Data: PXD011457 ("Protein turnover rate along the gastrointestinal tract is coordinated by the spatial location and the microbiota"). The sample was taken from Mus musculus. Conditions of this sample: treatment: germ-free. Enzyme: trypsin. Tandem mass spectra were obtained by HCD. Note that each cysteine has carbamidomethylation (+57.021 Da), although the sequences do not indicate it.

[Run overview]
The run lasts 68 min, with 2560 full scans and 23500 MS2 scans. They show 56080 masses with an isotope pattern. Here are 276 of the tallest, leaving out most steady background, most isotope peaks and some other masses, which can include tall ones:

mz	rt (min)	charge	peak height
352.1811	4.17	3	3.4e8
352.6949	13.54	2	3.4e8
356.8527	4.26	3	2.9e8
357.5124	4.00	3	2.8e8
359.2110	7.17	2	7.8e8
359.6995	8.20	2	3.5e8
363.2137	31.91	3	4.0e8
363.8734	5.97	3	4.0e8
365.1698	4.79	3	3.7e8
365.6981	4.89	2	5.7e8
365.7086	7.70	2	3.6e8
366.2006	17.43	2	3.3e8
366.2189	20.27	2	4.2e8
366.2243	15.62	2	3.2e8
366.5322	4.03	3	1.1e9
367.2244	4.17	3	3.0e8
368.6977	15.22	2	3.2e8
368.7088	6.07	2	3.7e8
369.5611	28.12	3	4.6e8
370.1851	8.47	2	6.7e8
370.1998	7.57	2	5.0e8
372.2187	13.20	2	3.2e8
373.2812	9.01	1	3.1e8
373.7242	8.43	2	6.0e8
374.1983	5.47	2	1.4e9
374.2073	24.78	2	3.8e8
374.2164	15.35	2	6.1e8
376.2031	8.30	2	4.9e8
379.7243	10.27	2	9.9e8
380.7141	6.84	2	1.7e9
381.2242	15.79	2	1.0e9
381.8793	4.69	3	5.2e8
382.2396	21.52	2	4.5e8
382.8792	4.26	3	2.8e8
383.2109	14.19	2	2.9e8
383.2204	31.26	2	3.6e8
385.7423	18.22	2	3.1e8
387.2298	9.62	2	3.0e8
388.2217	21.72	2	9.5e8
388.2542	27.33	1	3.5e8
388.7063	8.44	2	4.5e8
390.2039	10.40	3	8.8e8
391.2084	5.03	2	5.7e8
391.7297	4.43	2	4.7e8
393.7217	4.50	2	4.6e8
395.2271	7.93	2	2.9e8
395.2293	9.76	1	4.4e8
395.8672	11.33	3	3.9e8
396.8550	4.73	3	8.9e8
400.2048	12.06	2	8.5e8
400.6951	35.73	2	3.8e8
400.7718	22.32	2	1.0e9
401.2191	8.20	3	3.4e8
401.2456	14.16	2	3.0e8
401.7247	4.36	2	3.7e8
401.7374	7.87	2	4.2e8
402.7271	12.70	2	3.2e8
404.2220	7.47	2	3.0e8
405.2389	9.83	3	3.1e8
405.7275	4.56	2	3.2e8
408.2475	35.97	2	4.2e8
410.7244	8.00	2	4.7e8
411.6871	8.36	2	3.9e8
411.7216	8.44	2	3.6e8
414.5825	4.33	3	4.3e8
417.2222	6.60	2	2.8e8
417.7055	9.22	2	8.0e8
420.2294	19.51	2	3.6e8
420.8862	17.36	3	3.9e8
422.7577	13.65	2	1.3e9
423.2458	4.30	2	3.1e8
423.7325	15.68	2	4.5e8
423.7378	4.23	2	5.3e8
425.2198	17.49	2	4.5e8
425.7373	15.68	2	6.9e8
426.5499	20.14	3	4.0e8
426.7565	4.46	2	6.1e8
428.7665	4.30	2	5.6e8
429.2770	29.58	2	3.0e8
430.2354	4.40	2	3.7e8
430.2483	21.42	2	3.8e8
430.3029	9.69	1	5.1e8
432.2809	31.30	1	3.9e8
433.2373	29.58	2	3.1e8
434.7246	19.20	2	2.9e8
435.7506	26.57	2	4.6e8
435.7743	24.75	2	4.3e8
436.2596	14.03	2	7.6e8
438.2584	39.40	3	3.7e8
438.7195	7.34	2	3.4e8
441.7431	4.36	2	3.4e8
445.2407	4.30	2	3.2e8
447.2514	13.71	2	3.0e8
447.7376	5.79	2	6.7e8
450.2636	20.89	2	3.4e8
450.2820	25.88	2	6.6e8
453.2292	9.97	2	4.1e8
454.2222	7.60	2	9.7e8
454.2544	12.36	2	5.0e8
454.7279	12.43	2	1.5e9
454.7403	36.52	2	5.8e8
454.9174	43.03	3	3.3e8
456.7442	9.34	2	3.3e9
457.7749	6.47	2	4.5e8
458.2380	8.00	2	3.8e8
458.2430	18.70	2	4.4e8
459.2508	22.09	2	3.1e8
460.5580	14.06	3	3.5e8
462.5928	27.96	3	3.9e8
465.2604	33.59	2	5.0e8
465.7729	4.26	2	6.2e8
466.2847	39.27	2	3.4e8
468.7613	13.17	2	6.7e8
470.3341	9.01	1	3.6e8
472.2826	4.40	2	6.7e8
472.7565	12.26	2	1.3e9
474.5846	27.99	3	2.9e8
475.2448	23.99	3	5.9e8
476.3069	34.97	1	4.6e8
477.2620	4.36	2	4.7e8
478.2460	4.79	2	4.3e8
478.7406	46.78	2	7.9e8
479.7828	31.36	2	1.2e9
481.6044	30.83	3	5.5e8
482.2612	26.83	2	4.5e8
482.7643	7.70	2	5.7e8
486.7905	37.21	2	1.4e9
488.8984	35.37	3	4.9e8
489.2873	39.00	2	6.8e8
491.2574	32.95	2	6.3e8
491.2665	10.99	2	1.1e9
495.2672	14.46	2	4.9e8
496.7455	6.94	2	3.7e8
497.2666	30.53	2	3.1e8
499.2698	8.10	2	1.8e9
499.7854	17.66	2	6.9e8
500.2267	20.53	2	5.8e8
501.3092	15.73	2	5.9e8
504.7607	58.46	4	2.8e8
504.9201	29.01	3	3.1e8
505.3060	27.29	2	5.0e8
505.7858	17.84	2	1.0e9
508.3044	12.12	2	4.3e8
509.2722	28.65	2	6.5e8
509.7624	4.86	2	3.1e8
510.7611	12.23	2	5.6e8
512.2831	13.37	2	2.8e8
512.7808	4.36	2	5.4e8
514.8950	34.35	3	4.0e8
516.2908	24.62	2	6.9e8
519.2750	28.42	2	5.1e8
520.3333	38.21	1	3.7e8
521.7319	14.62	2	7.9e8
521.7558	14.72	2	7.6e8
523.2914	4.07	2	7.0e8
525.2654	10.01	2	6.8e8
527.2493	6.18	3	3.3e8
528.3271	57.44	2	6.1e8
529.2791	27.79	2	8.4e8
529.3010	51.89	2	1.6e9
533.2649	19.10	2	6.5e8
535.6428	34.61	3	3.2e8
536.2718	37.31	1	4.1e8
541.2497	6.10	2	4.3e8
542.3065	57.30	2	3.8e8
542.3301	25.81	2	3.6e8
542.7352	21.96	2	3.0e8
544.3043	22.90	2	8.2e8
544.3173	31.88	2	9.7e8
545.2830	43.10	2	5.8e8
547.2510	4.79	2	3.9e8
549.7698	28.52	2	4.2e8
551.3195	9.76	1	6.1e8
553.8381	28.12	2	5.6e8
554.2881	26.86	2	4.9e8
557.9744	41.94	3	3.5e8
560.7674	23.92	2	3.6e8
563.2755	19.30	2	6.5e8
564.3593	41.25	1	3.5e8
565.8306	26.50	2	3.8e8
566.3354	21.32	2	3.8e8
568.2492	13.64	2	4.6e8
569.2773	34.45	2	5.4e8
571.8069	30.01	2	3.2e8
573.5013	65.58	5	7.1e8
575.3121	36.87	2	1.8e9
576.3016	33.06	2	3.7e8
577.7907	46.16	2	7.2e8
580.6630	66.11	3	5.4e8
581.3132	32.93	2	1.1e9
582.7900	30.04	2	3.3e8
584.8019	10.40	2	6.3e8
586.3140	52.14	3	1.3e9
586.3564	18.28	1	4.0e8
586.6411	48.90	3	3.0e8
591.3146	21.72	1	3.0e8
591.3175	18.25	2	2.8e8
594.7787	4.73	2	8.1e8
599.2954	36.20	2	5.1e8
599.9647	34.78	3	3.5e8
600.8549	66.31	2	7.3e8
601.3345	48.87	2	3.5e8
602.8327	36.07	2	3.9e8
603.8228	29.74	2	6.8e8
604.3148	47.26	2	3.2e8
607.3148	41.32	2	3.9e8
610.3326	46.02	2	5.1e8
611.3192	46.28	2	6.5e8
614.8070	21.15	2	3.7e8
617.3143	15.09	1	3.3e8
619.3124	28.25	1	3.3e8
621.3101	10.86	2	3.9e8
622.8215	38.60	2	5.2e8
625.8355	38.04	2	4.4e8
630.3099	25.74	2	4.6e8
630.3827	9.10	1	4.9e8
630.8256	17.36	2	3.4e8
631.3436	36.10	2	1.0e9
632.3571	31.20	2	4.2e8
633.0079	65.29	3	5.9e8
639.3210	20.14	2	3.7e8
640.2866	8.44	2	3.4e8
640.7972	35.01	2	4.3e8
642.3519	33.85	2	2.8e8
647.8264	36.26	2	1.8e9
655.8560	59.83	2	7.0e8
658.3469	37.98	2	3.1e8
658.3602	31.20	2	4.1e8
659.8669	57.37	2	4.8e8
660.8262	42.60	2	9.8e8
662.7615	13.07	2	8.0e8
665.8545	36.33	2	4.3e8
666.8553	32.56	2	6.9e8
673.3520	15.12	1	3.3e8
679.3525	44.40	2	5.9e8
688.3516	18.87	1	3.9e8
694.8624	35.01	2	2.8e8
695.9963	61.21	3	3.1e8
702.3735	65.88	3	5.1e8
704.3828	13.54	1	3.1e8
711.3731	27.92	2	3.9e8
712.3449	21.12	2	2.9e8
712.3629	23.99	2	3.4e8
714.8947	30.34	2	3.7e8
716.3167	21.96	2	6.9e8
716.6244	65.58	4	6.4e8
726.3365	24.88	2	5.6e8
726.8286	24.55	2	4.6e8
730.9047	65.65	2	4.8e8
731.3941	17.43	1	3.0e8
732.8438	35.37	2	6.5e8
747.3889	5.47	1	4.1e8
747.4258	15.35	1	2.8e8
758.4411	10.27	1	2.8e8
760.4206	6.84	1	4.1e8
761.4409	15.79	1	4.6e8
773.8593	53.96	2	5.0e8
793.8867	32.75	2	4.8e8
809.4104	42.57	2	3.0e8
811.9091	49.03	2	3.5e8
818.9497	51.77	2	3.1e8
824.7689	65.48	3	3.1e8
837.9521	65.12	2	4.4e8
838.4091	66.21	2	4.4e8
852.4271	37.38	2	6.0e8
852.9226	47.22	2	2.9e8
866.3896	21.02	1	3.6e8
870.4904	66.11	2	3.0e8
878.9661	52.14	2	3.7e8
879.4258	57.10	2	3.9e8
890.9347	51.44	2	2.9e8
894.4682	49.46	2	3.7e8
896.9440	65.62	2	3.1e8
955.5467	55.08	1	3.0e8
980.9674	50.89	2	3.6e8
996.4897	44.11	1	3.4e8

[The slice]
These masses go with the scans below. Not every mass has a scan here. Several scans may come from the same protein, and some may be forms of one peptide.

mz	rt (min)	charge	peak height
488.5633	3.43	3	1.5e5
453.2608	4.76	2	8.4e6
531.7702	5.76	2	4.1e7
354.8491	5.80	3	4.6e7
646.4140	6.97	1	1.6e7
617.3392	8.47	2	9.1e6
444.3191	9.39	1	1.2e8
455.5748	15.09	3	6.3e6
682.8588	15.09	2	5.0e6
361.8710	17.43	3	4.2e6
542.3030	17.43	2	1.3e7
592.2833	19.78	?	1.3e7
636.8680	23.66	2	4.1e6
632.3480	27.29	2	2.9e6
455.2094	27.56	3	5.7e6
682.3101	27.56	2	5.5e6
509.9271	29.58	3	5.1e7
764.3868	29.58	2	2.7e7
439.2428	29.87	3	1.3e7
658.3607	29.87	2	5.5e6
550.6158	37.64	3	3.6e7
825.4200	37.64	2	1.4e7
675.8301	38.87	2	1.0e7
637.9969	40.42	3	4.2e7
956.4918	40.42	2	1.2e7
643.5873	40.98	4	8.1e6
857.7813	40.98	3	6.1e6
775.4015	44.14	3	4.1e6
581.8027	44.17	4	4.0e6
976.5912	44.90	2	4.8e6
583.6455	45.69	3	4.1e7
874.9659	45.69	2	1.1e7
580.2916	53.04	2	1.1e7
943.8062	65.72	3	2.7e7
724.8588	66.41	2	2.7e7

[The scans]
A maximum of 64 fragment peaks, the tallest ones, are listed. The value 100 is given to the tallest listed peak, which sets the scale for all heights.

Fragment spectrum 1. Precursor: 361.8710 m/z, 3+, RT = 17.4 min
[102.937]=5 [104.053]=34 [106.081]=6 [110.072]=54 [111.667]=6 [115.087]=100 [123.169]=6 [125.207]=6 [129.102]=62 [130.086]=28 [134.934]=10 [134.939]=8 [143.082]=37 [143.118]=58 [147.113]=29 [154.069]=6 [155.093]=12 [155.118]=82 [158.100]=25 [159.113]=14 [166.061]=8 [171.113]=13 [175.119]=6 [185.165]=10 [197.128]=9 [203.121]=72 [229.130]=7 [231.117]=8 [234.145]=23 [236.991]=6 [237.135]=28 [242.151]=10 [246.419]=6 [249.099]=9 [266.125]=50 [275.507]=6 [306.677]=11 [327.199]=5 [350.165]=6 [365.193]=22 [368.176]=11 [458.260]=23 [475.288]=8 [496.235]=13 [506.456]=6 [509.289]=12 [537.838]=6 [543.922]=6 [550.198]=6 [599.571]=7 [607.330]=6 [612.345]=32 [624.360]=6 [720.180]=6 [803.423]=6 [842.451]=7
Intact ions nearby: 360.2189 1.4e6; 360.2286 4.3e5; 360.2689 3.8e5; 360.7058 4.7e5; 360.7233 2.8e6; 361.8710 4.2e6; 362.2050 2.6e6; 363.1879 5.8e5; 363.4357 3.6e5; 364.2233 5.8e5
Peptide call: AAVMVHQLSK
Conf.: 0.99
From: Catenin beta-1 (Ctnnb1, Q02248)
Marked peaks:
  104.053 immonium M
  110.072 immonium H
  115.087 a2
  129.102 y1-H2O
  130.086 y1-NH3
  143.082 b2
  147.113 y1
  234.145 y2
  242.151 b3
  306.677 y5^2+
  365.193 int VHQ
  368.176 int MVH
  458.260 y4-NH3
  475.288 y4
  496.235 int MVHQ
  612.345 y5
  842.451 y7

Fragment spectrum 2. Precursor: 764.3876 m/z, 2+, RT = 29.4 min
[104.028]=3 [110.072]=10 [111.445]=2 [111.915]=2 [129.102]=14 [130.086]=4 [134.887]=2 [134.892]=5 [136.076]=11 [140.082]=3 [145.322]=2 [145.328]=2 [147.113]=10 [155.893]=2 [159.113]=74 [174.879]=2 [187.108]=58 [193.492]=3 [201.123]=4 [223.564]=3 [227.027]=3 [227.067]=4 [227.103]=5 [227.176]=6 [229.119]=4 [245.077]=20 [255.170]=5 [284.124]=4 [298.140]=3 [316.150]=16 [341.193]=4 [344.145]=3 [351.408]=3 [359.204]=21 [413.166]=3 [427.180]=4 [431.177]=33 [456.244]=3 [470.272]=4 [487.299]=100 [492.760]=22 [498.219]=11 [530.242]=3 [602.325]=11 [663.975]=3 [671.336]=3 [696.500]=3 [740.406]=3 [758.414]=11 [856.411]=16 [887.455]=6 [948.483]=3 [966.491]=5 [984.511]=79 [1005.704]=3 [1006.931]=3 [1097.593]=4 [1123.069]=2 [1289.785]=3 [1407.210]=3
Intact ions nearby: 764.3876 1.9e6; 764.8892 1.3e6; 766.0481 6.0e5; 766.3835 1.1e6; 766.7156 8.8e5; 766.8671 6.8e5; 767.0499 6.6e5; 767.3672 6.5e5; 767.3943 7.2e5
Peptide call: SVEDLPEGVDPSRK
Conf.: 0.99
From: Villin-1 (Vil1, Q62468)
Marked peaks:
  129.102 y1-H2O
  130.086 y1-NH3
  147.113 y1
  159.113 a2
  187.108 b2
  201.123 int VE-CO
  227.067 int ED-H2O
  227.103 int PE
  229.119 int VE
  245.077 int ED
  284.124 int PEG
  298.140 b3-H2O
  316.150 b3
  341.193 int PSR
  344.145 int VED
  413.166 b4-H2O
  431.177 b4
  470.272 y4-NH3
  487.299 y4
  492.760 y9^2+
  498.219 int PEGVD
  602.325 y5
  671.336 y12^2+
  740.406 y7-H2O
  758.414 y7
  887.455 y8
  966.491 y9-H2O
  984.511 y9
  1097.593 y10

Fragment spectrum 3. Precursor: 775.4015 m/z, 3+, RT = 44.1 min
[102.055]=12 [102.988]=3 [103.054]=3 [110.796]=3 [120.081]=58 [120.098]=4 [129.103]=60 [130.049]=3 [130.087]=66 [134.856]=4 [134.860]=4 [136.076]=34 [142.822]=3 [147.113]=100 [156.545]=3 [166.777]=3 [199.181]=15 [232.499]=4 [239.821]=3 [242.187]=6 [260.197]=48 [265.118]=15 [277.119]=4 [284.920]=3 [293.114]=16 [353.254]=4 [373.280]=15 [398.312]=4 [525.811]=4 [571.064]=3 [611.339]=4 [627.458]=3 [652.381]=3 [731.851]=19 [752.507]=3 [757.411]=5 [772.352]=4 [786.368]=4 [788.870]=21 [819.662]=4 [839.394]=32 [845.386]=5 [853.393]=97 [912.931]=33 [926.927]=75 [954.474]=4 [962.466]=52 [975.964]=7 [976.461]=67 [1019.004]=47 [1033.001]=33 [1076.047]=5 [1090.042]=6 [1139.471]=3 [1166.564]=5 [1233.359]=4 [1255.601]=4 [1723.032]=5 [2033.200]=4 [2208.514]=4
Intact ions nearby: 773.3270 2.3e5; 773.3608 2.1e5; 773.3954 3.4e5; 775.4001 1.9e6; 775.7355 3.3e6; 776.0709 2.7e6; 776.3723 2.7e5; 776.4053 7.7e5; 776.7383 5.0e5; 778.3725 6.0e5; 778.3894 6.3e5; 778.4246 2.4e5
Peptide call: YEEEINRRTAAENEFVLLK
Conf.: 0.90
From: Keratin, type II cytoskeletal 7 (Krt7, Q9DCV7) (or a close relative)
Marked peaks:
  102.055 immonium E
  120.081 immonium F
  129.103 y1-H2O
  130.087 y1-NH3
  136.076 immonium Y
  147.113 y1
  242.187 y2-H2O
  260.197 y2
  265.118 a2
  277.119 int EF
  293.114 b2
  373.280 y3
  731.851 b12^2+
  788.870 b13^2+
  853.393 b14^2+
  926.927 b15^2+
  976.461 b16^2+
  1033.001 b17^2+

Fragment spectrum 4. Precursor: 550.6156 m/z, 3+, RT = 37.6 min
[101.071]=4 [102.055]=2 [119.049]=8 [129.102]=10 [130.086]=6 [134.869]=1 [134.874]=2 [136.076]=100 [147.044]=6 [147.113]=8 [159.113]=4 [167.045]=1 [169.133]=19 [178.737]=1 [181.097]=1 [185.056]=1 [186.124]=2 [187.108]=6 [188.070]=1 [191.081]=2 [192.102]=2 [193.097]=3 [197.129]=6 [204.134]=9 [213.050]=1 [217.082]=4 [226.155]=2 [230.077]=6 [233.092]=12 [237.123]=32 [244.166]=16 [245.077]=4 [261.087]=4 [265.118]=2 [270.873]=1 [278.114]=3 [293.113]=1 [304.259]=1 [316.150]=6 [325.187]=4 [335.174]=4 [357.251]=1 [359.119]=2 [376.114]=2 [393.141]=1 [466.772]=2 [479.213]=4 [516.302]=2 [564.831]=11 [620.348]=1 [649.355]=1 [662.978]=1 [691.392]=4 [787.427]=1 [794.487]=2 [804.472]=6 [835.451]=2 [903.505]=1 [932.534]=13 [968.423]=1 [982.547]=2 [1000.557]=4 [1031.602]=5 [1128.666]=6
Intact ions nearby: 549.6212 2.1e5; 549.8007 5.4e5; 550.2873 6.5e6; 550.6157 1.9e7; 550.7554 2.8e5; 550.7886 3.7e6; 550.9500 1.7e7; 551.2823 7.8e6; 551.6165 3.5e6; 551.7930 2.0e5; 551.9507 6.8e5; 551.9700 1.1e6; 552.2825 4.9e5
Peptide call: YNDEPVQIRVTMGK
Conf.: 0.99
From: Villin-1 (Vil1, Q62468)
Marked peaks:
  101.071 immonium Q
  102.055 immonium E
  129.102 y1-H2O
  130.086 y1-NH3
  136.076 immonium Y
  147.113 y1
  169.133 int PV-CO
  186.124 y2-H2O
  187.108 y2-NH3
  197.129 int PV
  204.134 y2
  217.082 int DE-CO
  230.077 int ND
  245.077 int DE
  261.087 b2-NH3
  278.114 b2
  325.187 int PVQ
  335.174 y3
  359.119 int NDE
  376.114 b3-NH3
  393.141 b3
  466.772 y8^2+
  516.302 y9^2+
  564.831 y10^2+
  620.348 y11-H2O^2+
  691.392 y6
  804.472 y7
  932.534 y8
  1031.602 y9

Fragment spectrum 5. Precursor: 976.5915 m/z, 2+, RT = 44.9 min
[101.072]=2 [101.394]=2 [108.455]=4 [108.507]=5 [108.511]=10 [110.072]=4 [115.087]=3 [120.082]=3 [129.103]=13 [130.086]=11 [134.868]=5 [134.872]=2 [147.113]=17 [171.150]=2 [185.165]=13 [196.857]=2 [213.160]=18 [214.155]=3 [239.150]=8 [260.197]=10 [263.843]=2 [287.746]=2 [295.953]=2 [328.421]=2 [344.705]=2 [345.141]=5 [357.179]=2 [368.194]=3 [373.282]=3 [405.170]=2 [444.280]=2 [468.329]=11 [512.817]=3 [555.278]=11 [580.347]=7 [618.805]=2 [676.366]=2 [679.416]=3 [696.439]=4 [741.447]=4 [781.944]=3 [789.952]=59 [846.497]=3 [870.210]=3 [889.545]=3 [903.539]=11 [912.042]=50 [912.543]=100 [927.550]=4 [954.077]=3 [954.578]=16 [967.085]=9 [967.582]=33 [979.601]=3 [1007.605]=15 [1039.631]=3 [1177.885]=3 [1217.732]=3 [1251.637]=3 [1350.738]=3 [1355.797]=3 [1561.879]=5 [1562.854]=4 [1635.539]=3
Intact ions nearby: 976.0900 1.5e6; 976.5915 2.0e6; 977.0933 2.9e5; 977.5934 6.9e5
Peptide call: LVVREVATRPLTQDLLK picked at isotope +1
Conf.: 0.90
From: Villin-1 (Vil1, Q62468)
Marked peaks:
  101.072 immonium Q
  129.103 y1-H2O
  130.086 y1-NH3
  147.113 y1
  185.165 a2
  213.160 b2
  260.197 y2
  345.141 int TQD
  357.179 int QDL
  373.282 y3
  468.329 b4
  512.817 b9^2+
  555.278 int PLTQD
  580.347 b5-NH3
  679.416 b6-NH3
  696.439 b6
  789.952 b14^2+
  846.497 b15^2+
  927.550 y8
  967.085 precursor-H2O^2+
  967.582 precursor-NH3^2+
  1007.605 b9-NH3
  1217.732 b11-NH3
  1561.879 b14-NH3

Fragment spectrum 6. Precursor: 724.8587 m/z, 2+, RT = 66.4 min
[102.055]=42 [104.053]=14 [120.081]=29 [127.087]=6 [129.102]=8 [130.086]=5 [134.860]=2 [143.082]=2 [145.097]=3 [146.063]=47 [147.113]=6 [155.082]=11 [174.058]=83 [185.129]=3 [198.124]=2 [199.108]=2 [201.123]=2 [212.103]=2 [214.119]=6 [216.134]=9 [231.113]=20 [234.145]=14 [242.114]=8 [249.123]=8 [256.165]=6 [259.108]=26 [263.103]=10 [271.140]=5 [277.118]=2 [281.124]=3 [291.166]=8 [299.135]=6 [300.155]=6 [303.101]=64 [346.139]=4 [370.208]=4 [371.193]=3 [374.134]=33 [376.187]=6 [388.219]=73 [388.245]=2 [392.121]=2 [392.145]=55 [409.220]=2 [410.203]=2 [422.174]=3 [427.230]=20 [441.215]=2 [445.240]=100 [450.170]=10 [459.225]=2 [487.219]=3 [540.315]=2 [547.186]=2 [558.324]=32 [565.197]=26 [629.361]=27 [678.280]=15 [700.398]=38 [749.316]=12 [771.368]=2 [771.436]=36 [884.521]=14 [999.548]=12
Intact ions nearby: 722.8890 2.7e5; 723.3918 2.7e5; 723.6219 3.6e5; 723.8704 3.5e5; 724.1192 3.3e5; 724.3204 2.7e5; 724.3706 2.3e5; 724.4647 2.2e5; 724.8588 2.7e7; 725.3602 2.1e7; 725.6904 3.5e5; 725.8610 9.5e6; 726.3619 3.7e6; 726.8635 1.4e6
Peptide call: [Acetyl]-MEFDLAAALGPGSK
Conf.: 0.99
From: RIKEN cDNA 2200002D01 gene (2200002D01Rik, Q9D809)
Marked peaks:
  102.055 immonium E
  104.053 immonium M
  120.081 immonium F
  127.087 int GP-CO
  129.102 y1-H2O
  130.086 y1-NH3
  143.082 int AA
  146.063 a1
  147.113 y1
  155.082 int GP
  174.058 b1
  185.129 int LA
  212.103 int GPG
  214.119 int AAA
  216.134 y2-H2O
  234.145 y2
  242.114 int PGS
  249.123 int EF-CO
  256.165 int LAA
  259.108 int EF-H2O
  263.103 int FD
  277.118 int EF
  291.166 y3
  299.135 int GPGS
  300.155 int DLA
  303.101 b2
  370.208 y4-H2O
  371.193 y4-NH3
  374.134 int EFD-H2O
  376.187 int FDL
  388.219 y4
  392.145 int EFD
  422.174 a3
  427.230 y5-H2O
  445.240 y5
  450.170 b3
  540.315 y6-H2O
  547.186 b4-H2O
  558.324 y6
  565.197 b4
  629.361 y7
  678.280 b5
  700.398 y8
  749.316 b6
  771.436 y9
  884.521 y10
  999.548 y11

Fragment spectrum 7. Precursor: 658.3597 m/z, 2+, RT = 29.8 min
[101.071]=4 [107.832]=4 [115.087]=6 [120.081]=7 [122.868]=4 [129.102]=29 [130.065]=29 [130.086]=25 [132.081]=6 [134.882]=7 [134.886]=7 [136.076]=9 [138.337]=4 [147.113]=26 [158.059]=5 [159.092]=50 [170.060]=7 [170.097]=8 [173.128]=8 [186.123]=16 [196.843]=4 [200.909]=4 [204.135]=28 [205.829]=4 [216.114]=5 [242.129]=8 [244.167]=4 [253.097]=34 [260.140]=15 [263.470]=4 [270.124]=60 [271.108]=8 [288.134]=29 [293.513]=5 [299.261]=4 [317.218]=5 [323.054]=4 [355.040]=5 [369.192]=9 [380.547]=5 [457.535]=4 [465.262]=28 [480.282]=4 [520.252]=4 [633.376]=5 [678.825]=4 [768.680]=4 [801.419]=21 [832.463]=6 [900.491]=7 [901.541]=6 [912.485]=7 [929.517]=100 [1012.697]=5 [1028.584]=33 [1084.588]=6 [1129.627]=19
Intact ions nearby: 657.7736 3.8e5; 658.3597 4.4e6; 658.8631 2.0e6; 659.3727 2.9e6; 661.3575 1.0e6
Peptide call: WTVPNRTSGLGK
Conf.: 0.99
From: Villin-1 (Vil1, Q62468)
Marked peaks:
  129.102 y1-H2O
  130.086 y1-NH3
  147.113 y1
  159.092 immonium W
  186.123 y2-H2O
  204.135 y2
  260.140 a2
  270.124 b2-H2O
  288.134 b2
  317.218 y3
  369.192 b3-H2O
  465.262 y9^2+
  832.463 y8
  912.485 y9-NH3
  929.517 y9
  1028.584 y10
  1129.627 y11

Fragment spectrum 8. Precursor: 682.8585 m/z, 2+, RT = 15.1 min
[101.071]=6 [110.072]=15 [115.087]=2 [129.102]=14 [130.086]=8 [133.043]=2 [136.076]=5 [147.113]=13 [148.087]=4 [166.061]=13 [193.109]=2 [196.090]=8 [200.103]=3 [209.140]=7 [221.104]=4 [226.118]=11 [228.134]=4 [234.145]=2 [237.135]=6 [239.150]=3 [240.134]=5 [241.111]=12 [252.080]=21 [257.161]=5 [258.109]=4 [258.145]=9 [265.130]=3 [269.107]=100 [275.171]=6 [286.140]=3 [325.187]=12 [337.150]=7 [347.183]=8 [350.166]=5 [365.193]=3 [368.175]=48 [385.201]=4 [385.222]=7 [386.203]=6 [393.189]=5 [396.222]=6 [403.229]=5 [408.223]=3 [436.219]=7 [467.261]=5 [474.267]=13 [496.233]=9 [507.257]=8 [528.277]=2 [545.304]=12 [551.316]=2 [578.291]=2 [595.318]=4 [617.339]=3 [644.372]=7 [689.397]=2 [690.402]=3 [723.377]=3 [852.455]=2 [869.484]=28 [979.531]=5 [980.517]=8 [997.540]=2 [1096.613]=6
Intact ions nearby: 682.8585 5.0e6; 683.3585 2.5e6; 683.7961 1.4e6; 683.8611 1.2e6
Peptide call: MHVQPQVAAQQK
Conf.: 0.99
From: Villin-1 (Vil1, Q62468)
Marked peaks:
  101.071 immonium Q
  110.072 immonium H
  129.102 y1-H2O
  130.086 y1-NH3
  147.113 y1
  200.103 int AQ
  209.140 int HV-CO
  226.118 int QP
  228.134 int VQ
  237.135 int HV
  241.111 a2
  257.161 y2-H2O
  258.145 y2-NH3
  269.107 b2
  275.171 y2
  325.187 int VQP
  350.166 b3-H2O
  365.193 int HVQ
  368.175 b3
  385.222 y3-H2O
  386.203 y3-NH3
  396.222 int PQVA
  403.229 y3
  467.261 int PQVAA
  474.267 y4
  496.233 b4
  528.277 y5-NH3
  545.304 y5
  595.318 int PQVAAQ
  617.339 y11^2+
  644.372 y6
  852.455 y8-NH3
  869.484 y8
  980.517 y9-NH3
  997.540 y9
  1096.613 y10

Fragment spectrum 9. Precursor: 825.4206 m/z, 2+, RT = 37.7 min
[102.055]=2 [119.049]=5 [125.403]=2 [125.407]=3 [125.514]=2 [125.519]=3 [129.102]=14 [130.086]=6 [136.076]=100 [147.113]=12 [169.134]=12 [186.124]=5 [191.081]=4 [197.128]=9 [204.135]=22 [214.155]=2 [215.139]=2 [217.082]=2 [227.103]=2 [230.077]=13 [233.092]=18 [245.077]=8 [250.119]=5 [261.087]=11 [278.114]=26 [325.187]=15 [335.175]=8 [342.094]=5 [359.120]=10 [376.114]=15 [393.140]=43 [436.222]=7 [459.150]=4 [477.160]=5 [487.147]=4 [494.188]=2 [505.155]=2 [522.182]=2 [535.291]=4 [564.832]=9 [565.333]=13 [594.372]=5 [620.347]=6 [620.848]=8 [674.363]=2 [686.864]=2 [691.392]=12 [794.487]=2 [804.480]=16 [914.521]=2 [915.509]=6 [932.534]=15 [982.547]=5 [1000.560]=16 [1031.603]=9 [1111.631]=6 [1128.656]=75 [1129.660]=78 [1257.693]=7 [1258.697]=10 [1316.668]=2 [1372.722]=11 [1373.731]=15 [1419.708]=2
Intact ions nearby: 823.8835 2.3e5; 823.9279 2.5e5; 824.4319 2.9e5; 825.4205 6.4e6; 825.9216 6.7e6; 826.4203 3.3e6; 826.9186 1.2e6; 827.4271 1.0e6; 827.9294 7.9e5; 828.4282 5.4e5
Same neutral mass as scan 4, at another charge and at about the same time. Recurring here: scan 4's y1, y2, y3, y6, y7, y8, y9 and y10^2+.
Peptide call: YNDEPVQIRVTMGK
Conf.: 0.99
From: Villin-1 (Vil1, Q62468)
Marked peaks:
  102.055 immonium E
  129.102 y1-H2O
  130.086 y1-NH3
  136.076 immonium Y
  147.113 y1
  169.134 int PV-CO
  186.124 y2-H2O
  197.128 int PV
  204.135 y2
  217.082 int DE-CO
  227.103 int EP
  230.077 int ND
  245.077 int DE
  250.119 a2
  261.087 b2-NH3
  278.114 b2
  325.187 int PVQ
  335.175 y3
  359.120 int NDE
  376.114 b3-NH3
  393.140 b3
  436.222 y4
  494.188 a4
  505.155 b4-NH3
  522.182 b4
  535.291 y5
  564.832 y10^2+
  565.333 y10^2+ isotope
  594.372 int PVQIR
  620.347 y11-H2O^2+
  620.848 y11-H2O^2+ isotope
  674.363 y6-NH3
  686.864 y12^2+
  691.392 y6
  804.480 y7
  914.521 y8-H2O
  915.509 y8-NH3
  932.534 y8
  1031.603 y9
  1111.631 y10-NH3
  1128.656 y10
  1129.660 y10 isotope
  1257.693 y11
  1258.697 y11 isotope
  1372.722 y12
  1373.731 y12 isotope

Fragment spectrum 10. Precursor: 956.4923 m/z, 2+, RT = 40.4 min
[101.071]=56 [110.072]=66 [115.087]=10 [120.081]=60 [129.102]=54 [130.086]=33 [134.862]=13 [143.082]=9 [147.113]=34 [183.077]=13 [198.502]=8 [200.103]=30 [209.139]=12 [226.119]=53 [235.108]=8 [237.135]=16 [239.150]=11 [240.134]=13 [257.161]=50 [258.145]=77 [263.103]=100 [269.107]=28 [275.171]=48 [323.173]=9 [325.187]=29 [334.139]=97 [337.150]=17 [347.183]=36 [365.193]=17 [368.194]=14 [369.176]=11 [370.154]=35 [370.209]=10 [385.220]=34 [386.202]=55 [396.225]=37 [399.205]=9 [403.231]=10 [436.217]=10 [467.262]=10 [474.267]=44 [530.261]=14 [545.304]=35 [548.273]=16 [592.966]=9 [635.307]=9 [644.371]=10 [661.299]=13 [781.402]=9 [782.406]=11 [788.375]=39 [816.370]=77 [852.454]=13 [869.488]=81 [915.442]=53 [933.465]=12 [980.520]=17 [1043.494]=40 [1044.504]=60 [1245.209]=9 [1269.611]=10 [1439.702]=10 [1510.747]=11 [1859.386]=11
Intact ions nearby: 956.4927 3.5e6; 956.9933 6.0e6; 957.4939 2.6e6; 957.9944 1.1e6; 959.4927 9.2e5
Relative to scan 8, this peptide measures about 547.27 Da heavier. Shared peaks include that scan's y1, y2, y3, y4, y5, y6 and y8. Moved by the same mass: that scan's b2 to 816.370 (b7 here), b3 to 915.442 (b8 here), b4 to 1043.494 (b9 here).
Peptide call: FDALTMHVQPQVAAQQK
Conf.: 0.99
From: Villin-1 (Vil1, Q62468)
Marked peaks:
  101.071 immonium Q
  110.072 immonium H
  115.087 int AA-CO
  120.081 immonium F
  129.102 y1-H2O
  130.086 y1-NH3
  143.082 int AA
  147.113 y1
  200.103 int AQ
  209.139 int HV-CO
  226.119 int QP
  235.108 a2
  237.135 int HV
  257.161 y2-H2O
  258.145 y2-NH3
  263.103 b2
  269.107 int MH
  275.171 y2
  325.187 int VQP
  334.139 b3
  365.193 int HVQ
  370.154 int TMH
  370.209 int QVAA
  385.220 y3-H2O
  386.202 y3-NH3
  396.225 int PQVA
  403.231 y3
  467.262 int PQVAA
  474.267 y4
  530.261 b5-H2O
  545.304 y5
  548.273 b5
  644.371 y6
  661.299 b6-H2O
  788.375 a7
  816.370 b7
  852.454 y8-NH3
  869.488 y8
  915.442 b8
  980.520 y9-NH3
  1043.494 b9

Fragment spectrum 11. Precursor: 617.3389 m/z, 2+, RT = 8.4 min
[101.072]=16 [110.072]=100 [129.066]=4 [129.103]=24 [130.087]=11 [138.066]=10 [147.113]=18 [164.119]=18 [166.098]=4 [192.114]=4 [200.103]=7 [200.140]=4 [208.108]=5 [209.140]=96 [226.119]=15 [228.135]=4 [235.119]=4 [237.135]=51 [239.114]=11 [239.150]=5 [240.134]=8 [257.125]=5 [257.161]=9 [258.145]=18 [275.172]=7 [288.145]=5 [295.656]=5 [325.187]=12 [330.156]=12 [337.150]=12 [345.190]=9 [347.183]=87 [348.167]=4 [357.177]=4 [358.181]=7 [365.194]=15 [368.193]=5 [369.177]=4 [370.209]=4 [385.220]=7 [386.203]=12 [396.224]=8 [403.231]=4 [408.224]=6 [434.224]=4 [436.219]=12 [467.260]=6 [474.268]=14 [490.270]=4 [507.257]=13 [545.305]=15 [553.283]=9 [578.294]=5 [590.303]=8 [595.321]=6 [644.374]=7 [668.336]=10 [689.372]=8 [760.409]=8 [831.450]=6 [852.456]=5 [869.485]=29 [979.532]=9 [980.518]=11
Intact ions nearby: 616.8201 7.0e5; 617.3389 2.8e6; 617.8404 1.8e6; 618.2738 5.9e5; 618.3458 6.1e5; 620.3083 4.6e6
Compared with scan 8, the neutral mass is about 131.04 Da lighter. Recurring here: scan 8's y1, y2, y3, y4, y5, y6 and y8. Shifted by that mass: that scan's b3 to 237.135 (b2 here), b4 to 365.194 (b3 here).
Peptide call: HVQPQVAAQQK
Conf.: 0.99
From: Villin-1 (Vil1, Q62468)
Marked peaks:
  101.072 immonium Q
  110.072 immonium H
  129.103 y1-H2O
  130.087 y1-NH3
  147.113 y1
  200.103 int AQ
  200.140 int VQ-CO
  209.140 a2
  226.119 int QP
  228.135 int VQ
  237.135 b2
  257.125 int QQ
  257.161 y2-H2O
  258.145 y2-NH3
  275.172 y2
  295.656 b5^2+
  325.187 int VQP
  345.190 b6^2+
  347.183 b3-H2O
  348.167 b3-NH3
  365.194 b3
  370.209 int QVAA
  385.220 y3-H2O
  386.203 y3-NH3
  396.224 int PQVA
  403.231 y3
  467.260 int PQVAA
  474.268 y4
  545.305 y5
  590.303 b5
  595.321 int PQVAAQ
  644.374 y6
  689.372 b6
  760.409 b7
  831.450 b8
  852.456 y8-NH3
  869.485 y8
  980.518 y9-NH3

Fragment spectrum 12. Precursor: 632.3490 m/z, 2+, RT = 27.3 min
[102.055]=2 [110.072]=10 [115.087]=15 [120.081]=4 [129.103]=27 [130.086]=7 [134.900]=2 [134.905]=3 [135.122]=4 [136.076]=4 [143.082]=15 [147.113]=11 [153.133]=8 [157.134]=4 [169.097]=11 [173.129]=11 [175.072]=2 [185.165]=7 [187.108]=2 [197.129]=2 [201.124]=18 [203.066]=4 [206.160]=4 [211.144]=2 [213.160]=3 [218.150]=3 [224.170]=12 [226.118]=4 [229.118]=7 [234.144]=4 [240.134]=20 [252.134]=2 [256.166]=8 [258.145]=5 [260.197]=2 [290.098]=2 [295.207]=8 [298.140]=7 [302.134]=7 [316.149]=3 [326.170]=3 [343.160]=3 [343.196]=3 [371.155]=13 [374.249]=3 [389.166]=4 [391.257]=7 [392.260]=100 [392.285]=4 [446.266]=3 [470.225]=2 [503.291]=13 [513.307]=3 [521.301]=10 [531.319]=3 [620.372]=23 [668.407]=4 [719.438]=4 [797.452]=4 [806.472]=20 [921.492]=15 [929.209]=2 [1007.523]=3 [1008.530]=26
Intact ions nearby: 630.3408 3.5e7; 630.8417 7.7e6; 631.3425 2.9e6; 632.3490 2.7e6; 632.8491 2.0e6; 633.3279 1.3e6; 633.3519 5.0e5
Peptide call: AAISDSVVEPAAK[Label:13C(6)]
Conf.: 0.99
From: Villin-1 (Vil1, Q62468)
Marked peaks:
  102.055 immonium E
  115.087 a2
  135.122 y1-H2O
  143.082 b2
  153.133 y1
  169.097 int PA
  173.129 int IS-CO
  175.072 int SD-CO
  187.108 int SV
  201.124 int IS
  203.066 int SD
  206.160 y2-H2O
  224.170 y2
  229.118 int VE
  240.134 int PAA
  256.166 b3
  290.098 int SDS
  295.207 y3
  298.140 int EPA
  302.134 int DSV
  316.149 int ISD
  326.170 int VEP
  343.196 b4
  374.249 y4-H2O
  389.166 int SDSV
  392.260 y4
  503.291 y5-H2O
  521.301 y5
  620.372 y6
  719.438 y7
  806.472 y8
  921.492 y9
  1008.530 y10

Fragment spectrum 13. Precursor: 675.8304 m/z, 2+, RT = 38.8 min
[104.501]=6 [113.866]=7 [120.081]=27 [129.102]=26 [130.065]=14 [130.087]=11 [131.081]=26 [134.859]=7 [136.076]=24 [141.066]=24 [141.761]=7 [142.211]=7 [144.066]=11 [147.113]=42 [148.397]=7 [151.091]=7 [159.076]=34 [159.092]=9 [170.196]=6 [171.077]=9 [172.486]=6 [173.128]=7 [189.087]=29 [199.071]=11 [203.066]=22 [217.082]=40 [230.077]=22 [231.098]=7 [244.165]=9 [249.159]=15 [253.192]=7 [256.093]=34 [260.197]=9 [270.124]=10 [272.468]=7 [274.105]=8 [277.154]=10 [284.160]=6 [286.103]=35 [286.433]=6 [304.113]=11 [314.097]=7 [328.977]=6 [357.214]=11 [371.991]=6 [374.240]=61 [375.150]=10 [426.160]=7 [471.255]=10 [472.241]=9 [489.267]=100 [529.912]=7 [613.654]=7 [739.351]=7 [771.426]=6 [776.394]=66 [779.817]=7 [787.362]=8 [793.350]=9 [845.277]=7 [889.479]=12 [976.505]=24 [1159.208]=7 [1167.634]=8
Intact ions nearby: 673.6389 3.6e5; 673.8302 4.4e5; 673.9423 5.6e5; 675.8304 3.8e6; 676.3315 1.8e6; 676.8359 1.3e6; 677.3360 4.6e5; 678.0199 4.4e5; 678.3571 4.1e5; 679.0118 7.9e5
Peptide call: ASDTSITWN[Deamidated]NLK
Conf.: 0.98
From: Serotransferrin (Tf, Q921I1)
Marked peaks:
  129.102 y1-H2O
  130.087 y1-NH3
  131.081 a2
  141.066 b2-H2O
  147.113 y1
  159.076 b2
  159.092 immonium W
  171.077 int TS-H2O
  189.087 int TS
  199.071 int DT-H2O
  203.066 int SD
  217.082 int DT
  230.077 int N[Deamidated]N
  256.093 b3-H2O
  260.197 y2
  274.105 b3
  286.103 int SDT-H2O
  304.113 int SDT
  357.214 y3-NH3
  374.240 y3
  375.150 b4
  471.255 y4-H2O
  472.241 y4-NH3
  489.267 y4
  776.394 y6
  889.479 y7
  976.505 y8

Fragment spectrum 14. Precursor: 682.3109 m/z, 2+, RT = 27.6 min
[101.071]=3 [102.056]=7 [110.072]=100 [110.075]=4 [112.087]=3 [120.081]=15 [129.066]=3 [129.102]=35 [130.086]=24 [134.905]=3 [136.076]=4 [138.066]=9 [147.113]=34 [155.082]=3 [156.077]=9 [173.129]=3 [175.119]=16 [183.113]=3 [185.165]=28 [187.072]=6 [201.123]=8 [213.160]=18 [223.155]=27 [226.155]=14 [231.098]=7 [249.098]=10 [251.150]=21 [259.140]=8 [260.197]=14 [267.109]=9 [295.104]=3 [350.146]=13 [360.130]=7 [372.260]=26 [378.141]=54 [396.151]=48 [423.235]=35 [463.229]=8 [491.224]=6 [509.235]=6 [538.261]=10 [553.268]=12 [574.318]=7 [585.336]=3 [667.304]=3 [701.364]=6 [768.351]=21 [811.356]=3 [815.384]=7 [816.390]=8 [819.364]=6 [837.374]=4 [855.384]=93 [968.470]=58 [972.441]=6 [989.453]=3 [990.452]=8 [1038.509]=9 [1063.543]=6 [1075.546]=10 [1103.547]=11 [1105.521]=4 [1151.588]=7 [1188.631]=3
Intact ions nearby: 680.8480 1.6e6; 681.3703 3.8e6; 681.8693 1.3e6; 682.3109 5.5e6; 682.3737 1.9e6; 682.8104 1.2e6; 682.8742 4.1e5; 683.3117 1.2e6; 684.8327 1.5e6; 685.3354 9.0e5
Peptide call: EEHLSTEDFTR
Conf.: 0.99
From: Villin-1 (Vil1, Q62468)
Marked peaks:
  102.056 a1
  110.072 immonium H
  112.087 immonium R-NH3
  120.081 immonium F
  173.129 int LS-CO
  175.119 y1
  183.113 int LS-H2O
  201.123 int LS
  223.155 int HL-CO
  231.098 a2
  249.098 int EH-H2O
  251.150 int HL
  259.140 y2-NH3
  267.109 int EH
  378.141 b3-H2O
  396.151 b3
  423.235 y3
  491.224 b4-H2O
  509.235 b4
  538.261 y4
  553.268 y9^2+
  667.304 y5
  768.351 y6
  837.374 y7-H2O
  855.384 y7
  968.470 y8
  1105.521 y9

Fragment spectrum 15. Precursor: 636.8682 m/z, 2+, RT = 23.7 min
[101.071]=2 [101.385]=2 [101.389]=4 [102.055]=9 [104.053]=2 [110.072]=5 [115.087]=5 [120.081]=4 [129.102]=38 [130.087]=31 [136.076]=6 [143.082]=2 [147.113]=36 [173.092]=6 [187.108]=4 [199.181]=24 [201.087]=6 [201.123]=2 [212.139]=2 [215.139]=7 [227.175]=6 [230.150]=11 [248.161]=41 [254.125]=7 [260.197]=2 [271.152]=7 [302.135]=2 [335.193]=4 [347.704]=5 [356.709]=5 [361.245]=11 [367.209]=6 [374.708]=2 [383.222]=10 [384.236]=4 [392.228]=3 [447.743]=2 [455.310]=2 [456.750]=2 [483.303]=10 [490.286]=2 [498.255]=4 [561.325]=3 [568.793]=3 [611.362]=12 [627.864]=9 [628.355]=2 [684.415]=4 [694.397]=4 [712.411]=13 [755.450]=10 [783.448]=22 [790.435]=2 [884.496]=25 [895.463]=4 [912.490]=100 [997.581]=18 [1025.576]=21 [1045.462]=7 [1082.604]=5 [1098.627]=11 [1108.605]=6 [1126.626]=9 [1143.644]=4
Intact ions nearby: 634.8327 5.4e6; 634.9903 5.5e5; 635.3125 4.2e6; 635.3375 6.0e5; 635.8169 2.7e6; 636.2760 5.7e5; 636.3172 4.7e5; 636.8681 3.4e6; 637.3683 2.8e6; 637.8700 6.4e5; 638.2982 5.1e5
Peptide call: NRLVQTAELTK
Conf.: 0.99
From: Glia maturation factor gamma (Gmfg, Q9ERL7)
Marked peaks:
  101.071 immonium Q
  102.055 immonium E
  129.102 y1-H2O
  130.087 y1-NH3
  147.113 y1
  173.092 int TA
  201.087 int AE
  215.139 int LT
  230.150 y2-H2O
  248.161 y2
  254.125 b2-NH3
  271.152 b2
  302.135 int TAE
  347.704 b6-H2O^2+
  356.709 b6^2+
  361.245 y3
  367.209 b3-NH3
  383.222 b7-H2O^2+
  384.236 b3
  392.228 b7^2+
  447.743 b8-H2O^2+
  455.310 a4
  456.750 b8^2+
  483.303 b4
  490.286 y4
  561.325 y5
  611.362 b5
  627.864 precursor-H2O^2+
  628.355 precursor-NH3^2+
  684.415 a6
  694.397 b6-H2O
  712.411 b6
  755.450 a7
  783.448 b7
  790.435 y7
  884.496 a8
  895.463 b8-NH3
  912.490 b8
  997.581 a9
  1025.576 b9
  1098.627 a10
  1108.605 b10-H2O
  1126.626 b10

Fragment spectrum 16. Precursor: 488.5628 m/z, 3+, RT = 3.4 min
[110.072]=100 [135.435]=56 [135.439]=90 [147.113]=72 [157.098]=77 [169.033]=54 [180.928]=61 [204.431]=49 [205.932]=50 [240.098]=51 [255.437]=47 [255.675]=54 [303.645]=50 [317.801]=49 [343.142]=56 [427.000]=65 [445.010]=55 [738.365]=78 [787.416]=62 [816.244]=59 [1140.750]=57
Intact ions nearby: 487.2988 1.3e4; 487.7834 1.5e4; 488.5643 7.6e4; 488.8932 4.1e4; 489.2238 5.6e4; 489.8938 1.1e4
Peptide call: unknown

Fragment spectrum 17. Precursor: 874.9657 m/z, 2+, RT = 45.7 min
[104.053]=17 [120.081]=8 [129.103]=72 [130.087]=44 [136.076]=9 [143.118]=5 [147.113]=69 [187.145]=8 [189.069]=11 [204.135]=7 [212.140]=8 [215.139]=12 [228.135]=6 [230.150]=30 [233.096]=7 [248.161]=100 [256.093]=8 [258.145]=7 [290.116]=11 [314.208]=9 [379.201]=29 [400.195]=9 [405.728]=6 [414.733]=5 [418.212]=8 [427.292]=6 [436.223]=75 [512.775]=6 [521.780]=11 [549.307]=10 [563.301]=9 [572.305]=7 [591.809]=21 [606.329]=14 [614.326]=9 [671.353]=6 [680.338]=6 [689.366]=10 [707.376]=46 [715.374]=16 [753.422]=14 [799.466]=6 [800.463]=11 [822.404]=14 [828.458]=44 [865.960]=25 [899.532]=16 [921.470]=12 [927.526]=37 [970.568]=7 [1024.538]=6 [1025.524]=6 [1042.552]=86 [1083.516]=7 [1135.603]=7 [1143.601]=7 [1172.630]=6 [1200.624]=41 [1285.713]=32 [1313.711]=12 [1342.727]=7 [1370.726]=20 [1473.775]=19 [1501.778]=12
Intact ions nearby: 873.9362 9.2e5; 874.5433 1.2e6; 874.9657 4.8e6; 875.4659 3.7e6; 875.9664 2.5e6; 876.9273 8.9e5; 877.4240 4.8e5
Peptide call: QDRTLTIVDTGIGMTK
Conf.: 0.99
From: Heat shock protein HSP 90-alpha (Hsp90aa1, P07901)
Marked peaks:
  104.053 immonium M
  129.103 y1-H2O
  130.087 y1-NH3
  147.113 y1
  187.145 int TL-CO
  189.069 int GM
  215.139 int TL
  228.135 int GIG
  230.150 y2-H2O
  233.096 int MT
  248.161 y2
  290.116 int GMT
  314.208 int TIV
  379.201 y3
  400.195 b3
  418.212 y4-H2O
  427.292 int LTIV
  436.223 y4
  512.775 b9-H2O^2+
  521.780 b9^2+
  549.307 y5
  563.301 b10-H2O^2+
  572.305 b10^2+
  591.809 b11-H2O^2+
  606.329 y6
  614.326 b5
  689.366 y7-H2O
  707.376 y7
  715.374 b6
  753.422 y14^2+
  800.463 a7
  822.404 y8
  828.458 b7
  865.960 precursor-H2O^2+
  899.532 a8
  921.470 y9
  927.526 b8
  1024.538 b9-H2O
  1025.524 b9-NH3
  1042.552 b9
  1135.603 y11
  1143.601 b10
  1172.630 a11
  1200.624 b11
  1285.713 a12
  1313.711 b12
  1342.727 a13
  1370.726 b13
  1473.775 a14
  1501.778 b14

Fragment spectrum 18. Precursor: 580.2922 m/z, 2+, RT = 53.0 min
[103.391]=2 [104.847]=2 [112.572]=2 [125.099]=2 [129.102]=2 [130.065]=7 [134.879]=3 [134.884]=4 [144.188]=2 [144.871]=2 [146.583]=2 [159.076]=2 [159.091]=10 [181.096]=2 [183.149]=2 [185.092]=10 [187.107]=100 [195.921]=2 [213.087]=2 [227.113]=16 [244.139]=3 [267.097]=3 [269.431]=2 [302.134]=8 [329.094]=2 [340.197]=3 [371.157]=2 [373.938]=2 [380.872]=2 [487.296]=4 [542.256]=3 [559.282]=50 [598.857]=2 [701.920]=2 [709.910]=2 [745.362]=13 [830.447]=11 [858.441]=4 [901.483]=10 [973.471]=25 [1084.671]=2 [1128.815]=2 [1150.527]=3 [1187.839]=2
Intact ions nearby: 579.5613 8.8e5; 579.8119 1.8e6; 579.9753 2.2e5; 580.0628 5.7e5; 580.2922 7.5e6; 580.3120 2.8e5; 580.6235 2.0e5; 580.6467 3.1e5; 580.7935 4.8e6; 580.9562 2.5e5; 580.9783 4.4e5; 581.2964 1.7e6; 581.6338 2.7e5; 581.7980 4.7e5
Peptide call: no peptide assigned

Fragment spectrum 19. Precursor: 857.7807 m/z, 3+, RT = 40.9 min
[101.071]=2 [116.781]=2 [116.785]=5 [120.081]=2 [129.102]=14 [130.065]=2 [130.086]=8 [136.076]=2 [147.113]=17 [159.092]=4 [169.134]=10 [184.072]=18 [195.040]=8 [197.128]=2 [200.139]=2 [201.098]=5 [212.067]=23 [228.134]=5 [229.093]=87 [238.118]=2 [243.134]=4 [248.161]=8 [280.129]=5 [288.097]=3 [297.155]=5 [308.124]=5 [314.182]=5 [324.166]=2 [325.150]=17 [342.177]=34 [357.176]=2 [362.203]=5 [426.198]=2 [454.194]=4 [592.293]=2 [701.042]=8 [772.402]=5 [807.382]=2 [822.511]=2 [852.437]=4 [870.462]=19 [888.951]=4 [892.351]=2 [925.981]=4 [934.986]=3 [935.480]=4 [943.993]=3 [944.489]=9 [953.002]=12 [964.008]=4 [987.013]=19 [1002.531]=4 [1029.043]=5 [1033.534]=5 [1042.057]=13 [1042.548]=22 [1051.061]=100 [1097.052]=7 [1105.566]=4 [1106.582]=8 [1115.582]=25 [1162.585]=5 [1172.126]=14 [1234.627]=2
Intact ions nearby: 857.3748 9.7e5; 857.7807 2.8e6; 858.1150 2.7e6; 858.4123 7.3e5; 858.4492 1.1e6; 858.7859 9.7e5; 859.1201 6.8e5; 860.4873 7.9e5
Peptide call: NNLEPVPSTRLFQVRGTNADNTK
Conf.: 0.90
From: Villin-1 (Vil1, Q62468)
Marked peaks:
  101.071 immonium Q
  120.081 immonium F
  129.102 y1-H2O
  130.086 y1-NH3
  147.113 y1
  169.134 int PV-CO
  197.128 int PV
  200.139 int NL-CO
  201.098 a2
  212.067 b2-NH3
  228.134 int NL
  229.093 b2
  243.134 int LE
  248.161 y2
  314.182 a3
  324.166 b3-H2O
  325.150 b3-NH3
  342.177 b3
  357.176 int NLE
  362.203 y3
  454.194 b4-NH3
  852.437 y15-NH3^2+
  943.993 y17-H2O^2+
  944.489 y17-NH3^2+
  953.002 y17^2+
  1002.531 y18^2+
  1042.057 y19-H2O^2+
  1042.548 y19-NH3^2+
  1051.061 y19^2+
  1097.052 b20-NH3^2+
  1105.566 b20^2+
  1106.582 y20-H2O^2+
  1115.582 y20^2+
  1162.585 b21^2+
  1172.126 y21^2+

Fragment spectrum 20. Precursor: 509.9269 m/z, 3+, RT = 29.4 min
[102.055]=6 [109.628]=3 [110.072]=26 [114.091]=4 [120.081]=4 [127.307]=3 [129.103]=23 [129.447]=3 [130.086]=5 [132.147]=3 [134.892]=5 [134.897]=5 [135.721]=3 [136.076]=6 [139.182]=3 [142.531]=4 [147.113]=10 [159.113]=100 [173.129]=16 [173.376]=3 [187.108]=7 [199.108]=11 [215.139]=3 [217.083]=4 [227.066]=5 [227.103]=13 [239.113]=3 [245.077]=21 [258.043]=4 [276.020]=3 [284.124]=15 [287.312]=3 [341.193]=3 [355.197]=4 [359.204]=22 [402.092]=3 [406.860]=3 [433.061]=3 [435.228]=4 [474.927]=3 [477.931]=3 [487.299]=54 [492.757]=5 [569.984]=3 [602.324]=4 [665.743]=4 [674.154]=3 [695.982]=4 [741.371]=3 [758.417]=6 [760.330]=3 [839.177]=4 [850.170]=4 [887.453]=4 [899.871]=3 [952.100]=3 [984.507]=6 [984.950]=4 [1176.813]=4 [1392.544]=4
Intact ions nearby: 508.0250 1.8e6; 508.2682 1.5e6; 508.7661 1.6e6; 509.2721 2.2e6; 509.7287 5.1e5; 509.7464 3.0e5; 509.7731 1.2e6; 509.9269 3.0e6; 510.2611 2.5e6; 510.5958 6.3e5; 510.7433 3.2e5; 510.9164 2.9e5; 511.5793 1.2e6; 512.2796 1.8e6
Same neutral mass as scan 2, at another charge and at about the same time. Recurring here: scan 2's b2, y1, y4, y5, y7, y8, y9 and y9^2+.
Peptide call: SVEDLPEGVDPSRK
Conf.: 0.99
From: Villin-1 (Vil1, Q62468)
Marked peaks:
  102.055 immonium E
  129.103 y1-H2O
  130.086 y1-NH3
  147.113 y1
  159.113 a2
  187.108 b2
  199.108 int PE-CO
  217.083 int ED-CO
  227.066 int ED-H2O
  227.103 int PE
  245.077 int ED
  284.124 int PEG
  341.193 int PSR
  435.228 y8-H2O^2+
  487.299 y4
  492.757 y9^2+
  602.324 y5
  758.417 y7
  887.453 y8
  984.507 y9

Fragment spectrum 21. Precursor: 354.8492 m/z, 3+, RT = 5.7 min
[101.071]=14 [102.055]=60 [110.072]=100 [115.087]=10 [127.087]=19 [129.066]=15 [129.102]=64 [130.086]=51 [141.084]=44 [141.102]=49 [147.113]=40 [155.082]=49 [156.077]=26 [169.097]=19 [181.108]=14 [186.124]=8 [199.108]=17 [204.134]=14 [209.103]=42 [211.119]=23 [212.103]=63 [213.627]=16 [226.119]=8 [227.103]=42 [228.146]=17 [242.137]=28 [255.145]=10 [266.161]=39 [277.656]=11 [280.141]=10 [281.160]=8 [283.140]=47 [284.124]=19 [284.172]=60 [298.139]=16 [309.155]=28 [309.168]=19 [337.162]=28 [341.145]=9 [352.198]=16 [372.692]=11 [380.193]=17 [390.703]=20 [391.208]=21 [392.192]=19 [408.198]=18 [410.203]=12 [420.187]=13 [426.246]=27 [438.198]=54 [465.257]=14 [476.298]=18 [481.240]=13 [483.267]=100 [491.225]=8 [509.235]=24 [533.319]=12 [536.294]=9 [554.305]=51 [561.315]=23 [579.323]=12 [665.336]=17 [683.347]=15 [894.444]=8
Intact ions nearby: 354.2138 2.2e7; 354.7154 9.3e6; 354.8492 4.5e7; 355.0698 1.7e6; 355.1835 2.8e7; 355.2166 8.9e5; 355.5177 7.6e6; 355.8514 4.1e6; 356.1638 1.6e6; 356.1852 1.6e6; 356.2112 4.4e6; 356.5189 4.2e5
Peptide call: APGGPEAGAAHK
Conf.: 0.98
From: RIKEN cDNA 2200002D01 gene (2200002D01Rik, Q9D809)
Marked peaks:
  101.071 int AG-CO
  102.055 immonium E
  110.072 immonium H
  127.087 int PG-CO
  129.066 int AG
  129.102 y1-H2O
  130.086 y1-NH3
  141.102 a2
  147.113 y1
  155.082 int PG
  169.097 b2
  181.108 int AH-CO
  199.108 int PE-CO
  209.103 int AH
  212.103 int PGG
  213.627 y4^2+
  226.119 b3
  227.103 int PE
  242.137 y5^2+
  255.145 a4
  266.161 y2-H2O
  277.656 y6^2+
  280.141 int AAH
  283.140 b4
  284.124 int GPE
  284.172 y2
  298.139 int PEA
  309.155 int PGGP
  337.162 int GAAH
  341.145 int GGPE
  352.198 a5
  380.193 b5
  390.703 y8^2+
  426.246 y4
  438.198 int PGGPE
  481.240 a6
  483.267 y5
  491.225 b6-H2O
  509.235 b6
  554.305 y6
  665.336 y7-H2O
  683.347 y7
  894.444 y10

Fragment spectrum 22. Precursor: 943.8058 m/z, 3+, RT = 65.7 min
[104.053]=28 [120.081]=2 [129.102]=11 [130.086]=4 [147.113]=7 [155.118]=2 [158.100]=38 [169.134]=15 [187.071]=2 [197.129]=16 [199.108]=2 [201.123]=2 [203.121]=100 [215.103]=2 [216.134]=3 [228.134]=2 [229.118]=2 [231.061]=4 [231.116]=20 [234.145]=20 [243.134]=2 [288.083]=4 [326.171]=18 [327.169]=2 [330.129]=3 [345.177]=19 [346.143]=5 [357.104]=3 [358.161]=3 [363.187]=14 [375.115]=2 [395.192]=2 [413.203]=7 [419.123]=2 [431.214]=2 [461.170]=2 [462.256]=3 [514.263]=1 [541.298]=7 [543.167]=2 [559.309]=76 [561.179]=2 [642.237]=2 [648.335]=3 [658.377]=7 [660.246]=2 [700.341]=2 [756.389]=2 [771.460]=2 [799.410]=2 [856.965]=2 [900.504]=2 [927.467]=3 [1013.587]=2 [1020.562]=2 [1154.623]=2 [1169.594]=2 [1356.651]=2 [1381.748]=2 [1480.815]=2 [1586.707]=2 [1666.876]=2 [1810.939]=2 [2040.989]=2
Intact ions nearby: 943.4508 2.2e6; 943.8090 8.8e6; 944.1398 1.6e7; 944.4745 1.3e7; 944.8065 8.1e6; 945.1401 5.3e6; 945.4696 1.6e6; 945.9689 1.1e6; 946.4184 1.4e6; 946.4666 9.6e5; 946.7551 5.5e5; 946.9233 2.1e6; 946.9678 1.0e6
Peptide call: MVDDGSGEVQVWRIEDLELVPVESK
Conf.: 0.99
From: Villin-1 (Vil1, Q62468)
Marked peaks:
  104.053 immonium M
  129.102 y1-H2O
  130.086 y1-NH3
  147.113 y1
  169.134 int VP-CO
  187.071 int GE
  197.129 int VP
  201.123 int EV-CO
  203.121 a2
  215.103 int VD
  216.134 y2-H2O
  228.134 int VQ
  229.118 int EV
  231.061 int DD
  231.116 b2
  234.145 y2
  243.134 int IE
  288.083 int DDG
  326.171 int PVE
  330.129 int VDD
  345.177 y3-H2O
  346.143 b3
  358.161 int IED
  363.187 y3
  375.115 int DDGS
  413.203 int PVES
  461.170 b4
  462.256 y4
  514.263 int RIED
  541.298 y5-H2O
  559.309 y5
  658.377 y6
  771.460 y7
  856.965 y14^2+
  900.504 y8
  1013.587 y9

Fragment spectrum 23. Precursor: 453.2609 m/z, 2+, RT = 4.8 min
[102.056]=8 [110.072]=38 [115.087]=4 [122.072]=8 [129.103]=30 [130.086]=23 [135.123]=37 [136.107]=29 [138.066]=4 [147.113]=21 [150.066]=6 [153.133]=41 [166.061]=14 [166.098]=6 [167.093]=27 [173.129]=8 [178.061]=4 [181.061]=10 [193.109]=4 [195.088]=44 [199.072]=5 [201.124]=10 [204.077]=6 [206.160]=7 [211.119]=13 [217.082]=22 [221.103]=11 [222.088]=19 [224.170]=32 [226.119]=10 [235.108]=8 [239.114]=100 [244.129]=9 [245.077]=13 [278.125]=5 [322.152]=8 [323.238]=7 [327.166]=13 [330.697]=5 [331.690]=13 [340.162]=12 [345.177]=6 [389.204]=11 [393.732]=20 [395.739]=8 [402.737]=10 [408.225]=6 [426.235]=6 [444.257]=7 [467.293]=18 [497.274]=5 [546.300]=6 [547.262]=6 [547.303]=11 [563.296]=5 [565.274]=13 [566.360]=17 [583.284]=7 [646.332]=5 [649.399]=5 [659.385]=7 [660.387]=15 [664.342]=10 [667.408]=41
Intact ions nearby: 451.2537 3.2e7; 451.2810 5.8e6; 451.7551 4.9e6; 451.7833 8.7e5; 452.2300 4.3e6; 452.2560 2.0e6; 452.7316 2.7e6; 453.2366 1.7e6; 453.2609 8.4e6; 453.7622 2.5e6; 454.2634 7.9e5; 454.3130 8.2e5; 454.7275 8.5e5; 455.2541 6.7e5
Peptide call: THTVGSVAK[Label:13C(6)]
Conf.: 0.99
From: Villin-1 (Vil1, Q62468)
Marked peaks:
  110.072 immonium H
  135.123 y1-H2O
  136.107 y1-NH3
  153.133 y1
  173.129 int TV-CO
  201.124 int TV
  206.160 y2-H2O
  211.119 a2
  221.103 b2-H2O
  224.170 y2
  226.119 int VGS-H2O
  239.114 b2
  244.129 int VGS
  322.152 b3-H2O
  323.238 y3
  340.162 b3
  345.177 int TVGS
  393.732 y8-H2O^2+
  402.737 y8^2+
  444.257 precursor-H2O^2+
  467.293 y5
  565.274 b6-H2O
  566.360 y6
  583.284 b6
  649.399 y7-H2O
  664.342 b7-H2O
  667.408 y7

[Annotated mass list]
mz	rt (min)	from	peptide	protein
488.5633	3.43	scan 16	unassigned	-
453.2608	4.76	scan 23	THTVGSVAK[Label:13C(6)]	Vil1
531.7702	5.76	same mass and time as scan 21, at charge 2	APGGPEAGAAHK	RIKEN cDNA 2200002D01 gene (Q9D809)
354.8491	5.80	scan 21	APGGPEAGAAHK	RIKEN cDNA 2200002D01 gene (Q9D809)
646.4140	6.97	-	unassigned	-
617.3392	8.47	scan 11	HVQPQVAAQQK	Vil1
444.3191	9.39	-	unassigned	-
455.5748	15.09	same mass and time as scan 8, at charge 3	MHVQPQVAAQQK	Vil1
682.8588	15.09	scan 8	MHVQPQVAAQQK	Vil1
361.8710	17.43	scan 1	AAVMVHQLSK	Ctnnb1
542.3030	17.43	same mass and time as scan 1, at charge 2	AAVMVHQLSK	Ctnnb1
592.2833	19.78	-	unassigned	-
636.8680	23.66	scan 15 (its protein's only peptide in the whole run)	NRLVQTAELTK	Gmfg (rests on one peptide)
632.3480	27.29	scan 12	AAISDSVVEPAAK[Label:13C(6)]	Vil1
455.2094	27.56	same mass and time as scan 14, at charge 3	EEHLSTEDFTR	Vil1
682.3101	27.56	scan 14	EEHLSTEDFTR	Vil1
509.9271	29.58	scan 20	SVEDLPEGVDPSRK	Vil1
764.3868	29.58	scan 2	SVEDLPEGVDPSRK	Vil1
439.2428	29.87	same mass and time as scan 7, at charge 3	WTVPNRTSGLGK	Vil1
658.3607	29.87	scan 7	WTVPNRTSGLGK	Vil1
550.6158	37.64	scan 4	YNDEPVQIRVTMGK	Vil1
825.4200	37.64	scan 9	YNDEPVQIRVTMGK	Vil1
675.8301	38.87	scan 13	ASDTSITWN[Deamidated]NLK	Tf
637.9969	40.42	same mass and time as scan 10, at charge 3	FDALTMHVQPQVAAQQK	Vil1
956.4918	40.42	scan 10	FDALTMHVQPQVAAQQK	Vil1
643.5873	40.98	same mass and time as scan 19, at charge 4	NNLEPVPSTRLFQVRGTNADNTK	Vil1
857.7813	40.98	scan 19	NNLEPVPSTRLFQVRGTNADNTK	Vil1
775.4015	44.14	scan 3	YEEEINRRTAAENEFVLLK	Krt7 (or a close relative)
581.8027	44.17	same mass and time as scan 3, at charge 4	YEEEINRRTAAENEFVLLK	Krt7 (or a close relative)
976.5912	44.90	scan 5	LVVREVATRPLTQDLLK picked at isotope +1	Vil1
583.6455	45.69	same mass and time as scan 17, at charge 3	QDRTLTIVDTGIGMTK	Hsp90aa1
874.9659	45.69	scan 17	QDRTLTIVDTGIGMTK	Hsp90aa1
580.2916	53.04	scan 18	unassigned	-
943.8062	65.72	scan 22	MVDDGSGEVQVWRIEDLELVPVESK	Vil1
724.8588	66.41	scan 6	[Acetyl]-MEFDLAAALGPGSK	RIKEN cDNA 2200002D01 gene (Q9D809)

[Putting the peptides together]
- Scans 2, 4, 5, 7, 8, 9, 10, 11, 12, 14, 19, 20, 22 and 23: 12 peptides of Villin-1 (Vil1, Q62468). These scans cover residues 238-250, 265-281, 349-369, 375-416, 470-483, 507-529 and 776-800 of its 827 residues.
- Scans 6 and 21: 2 peptides of RIKEN cDNA 2200002D01 gene (2200002D01Rik, Q9D809). These scans cover residues 1-14 and 32-43 of its 114 residues.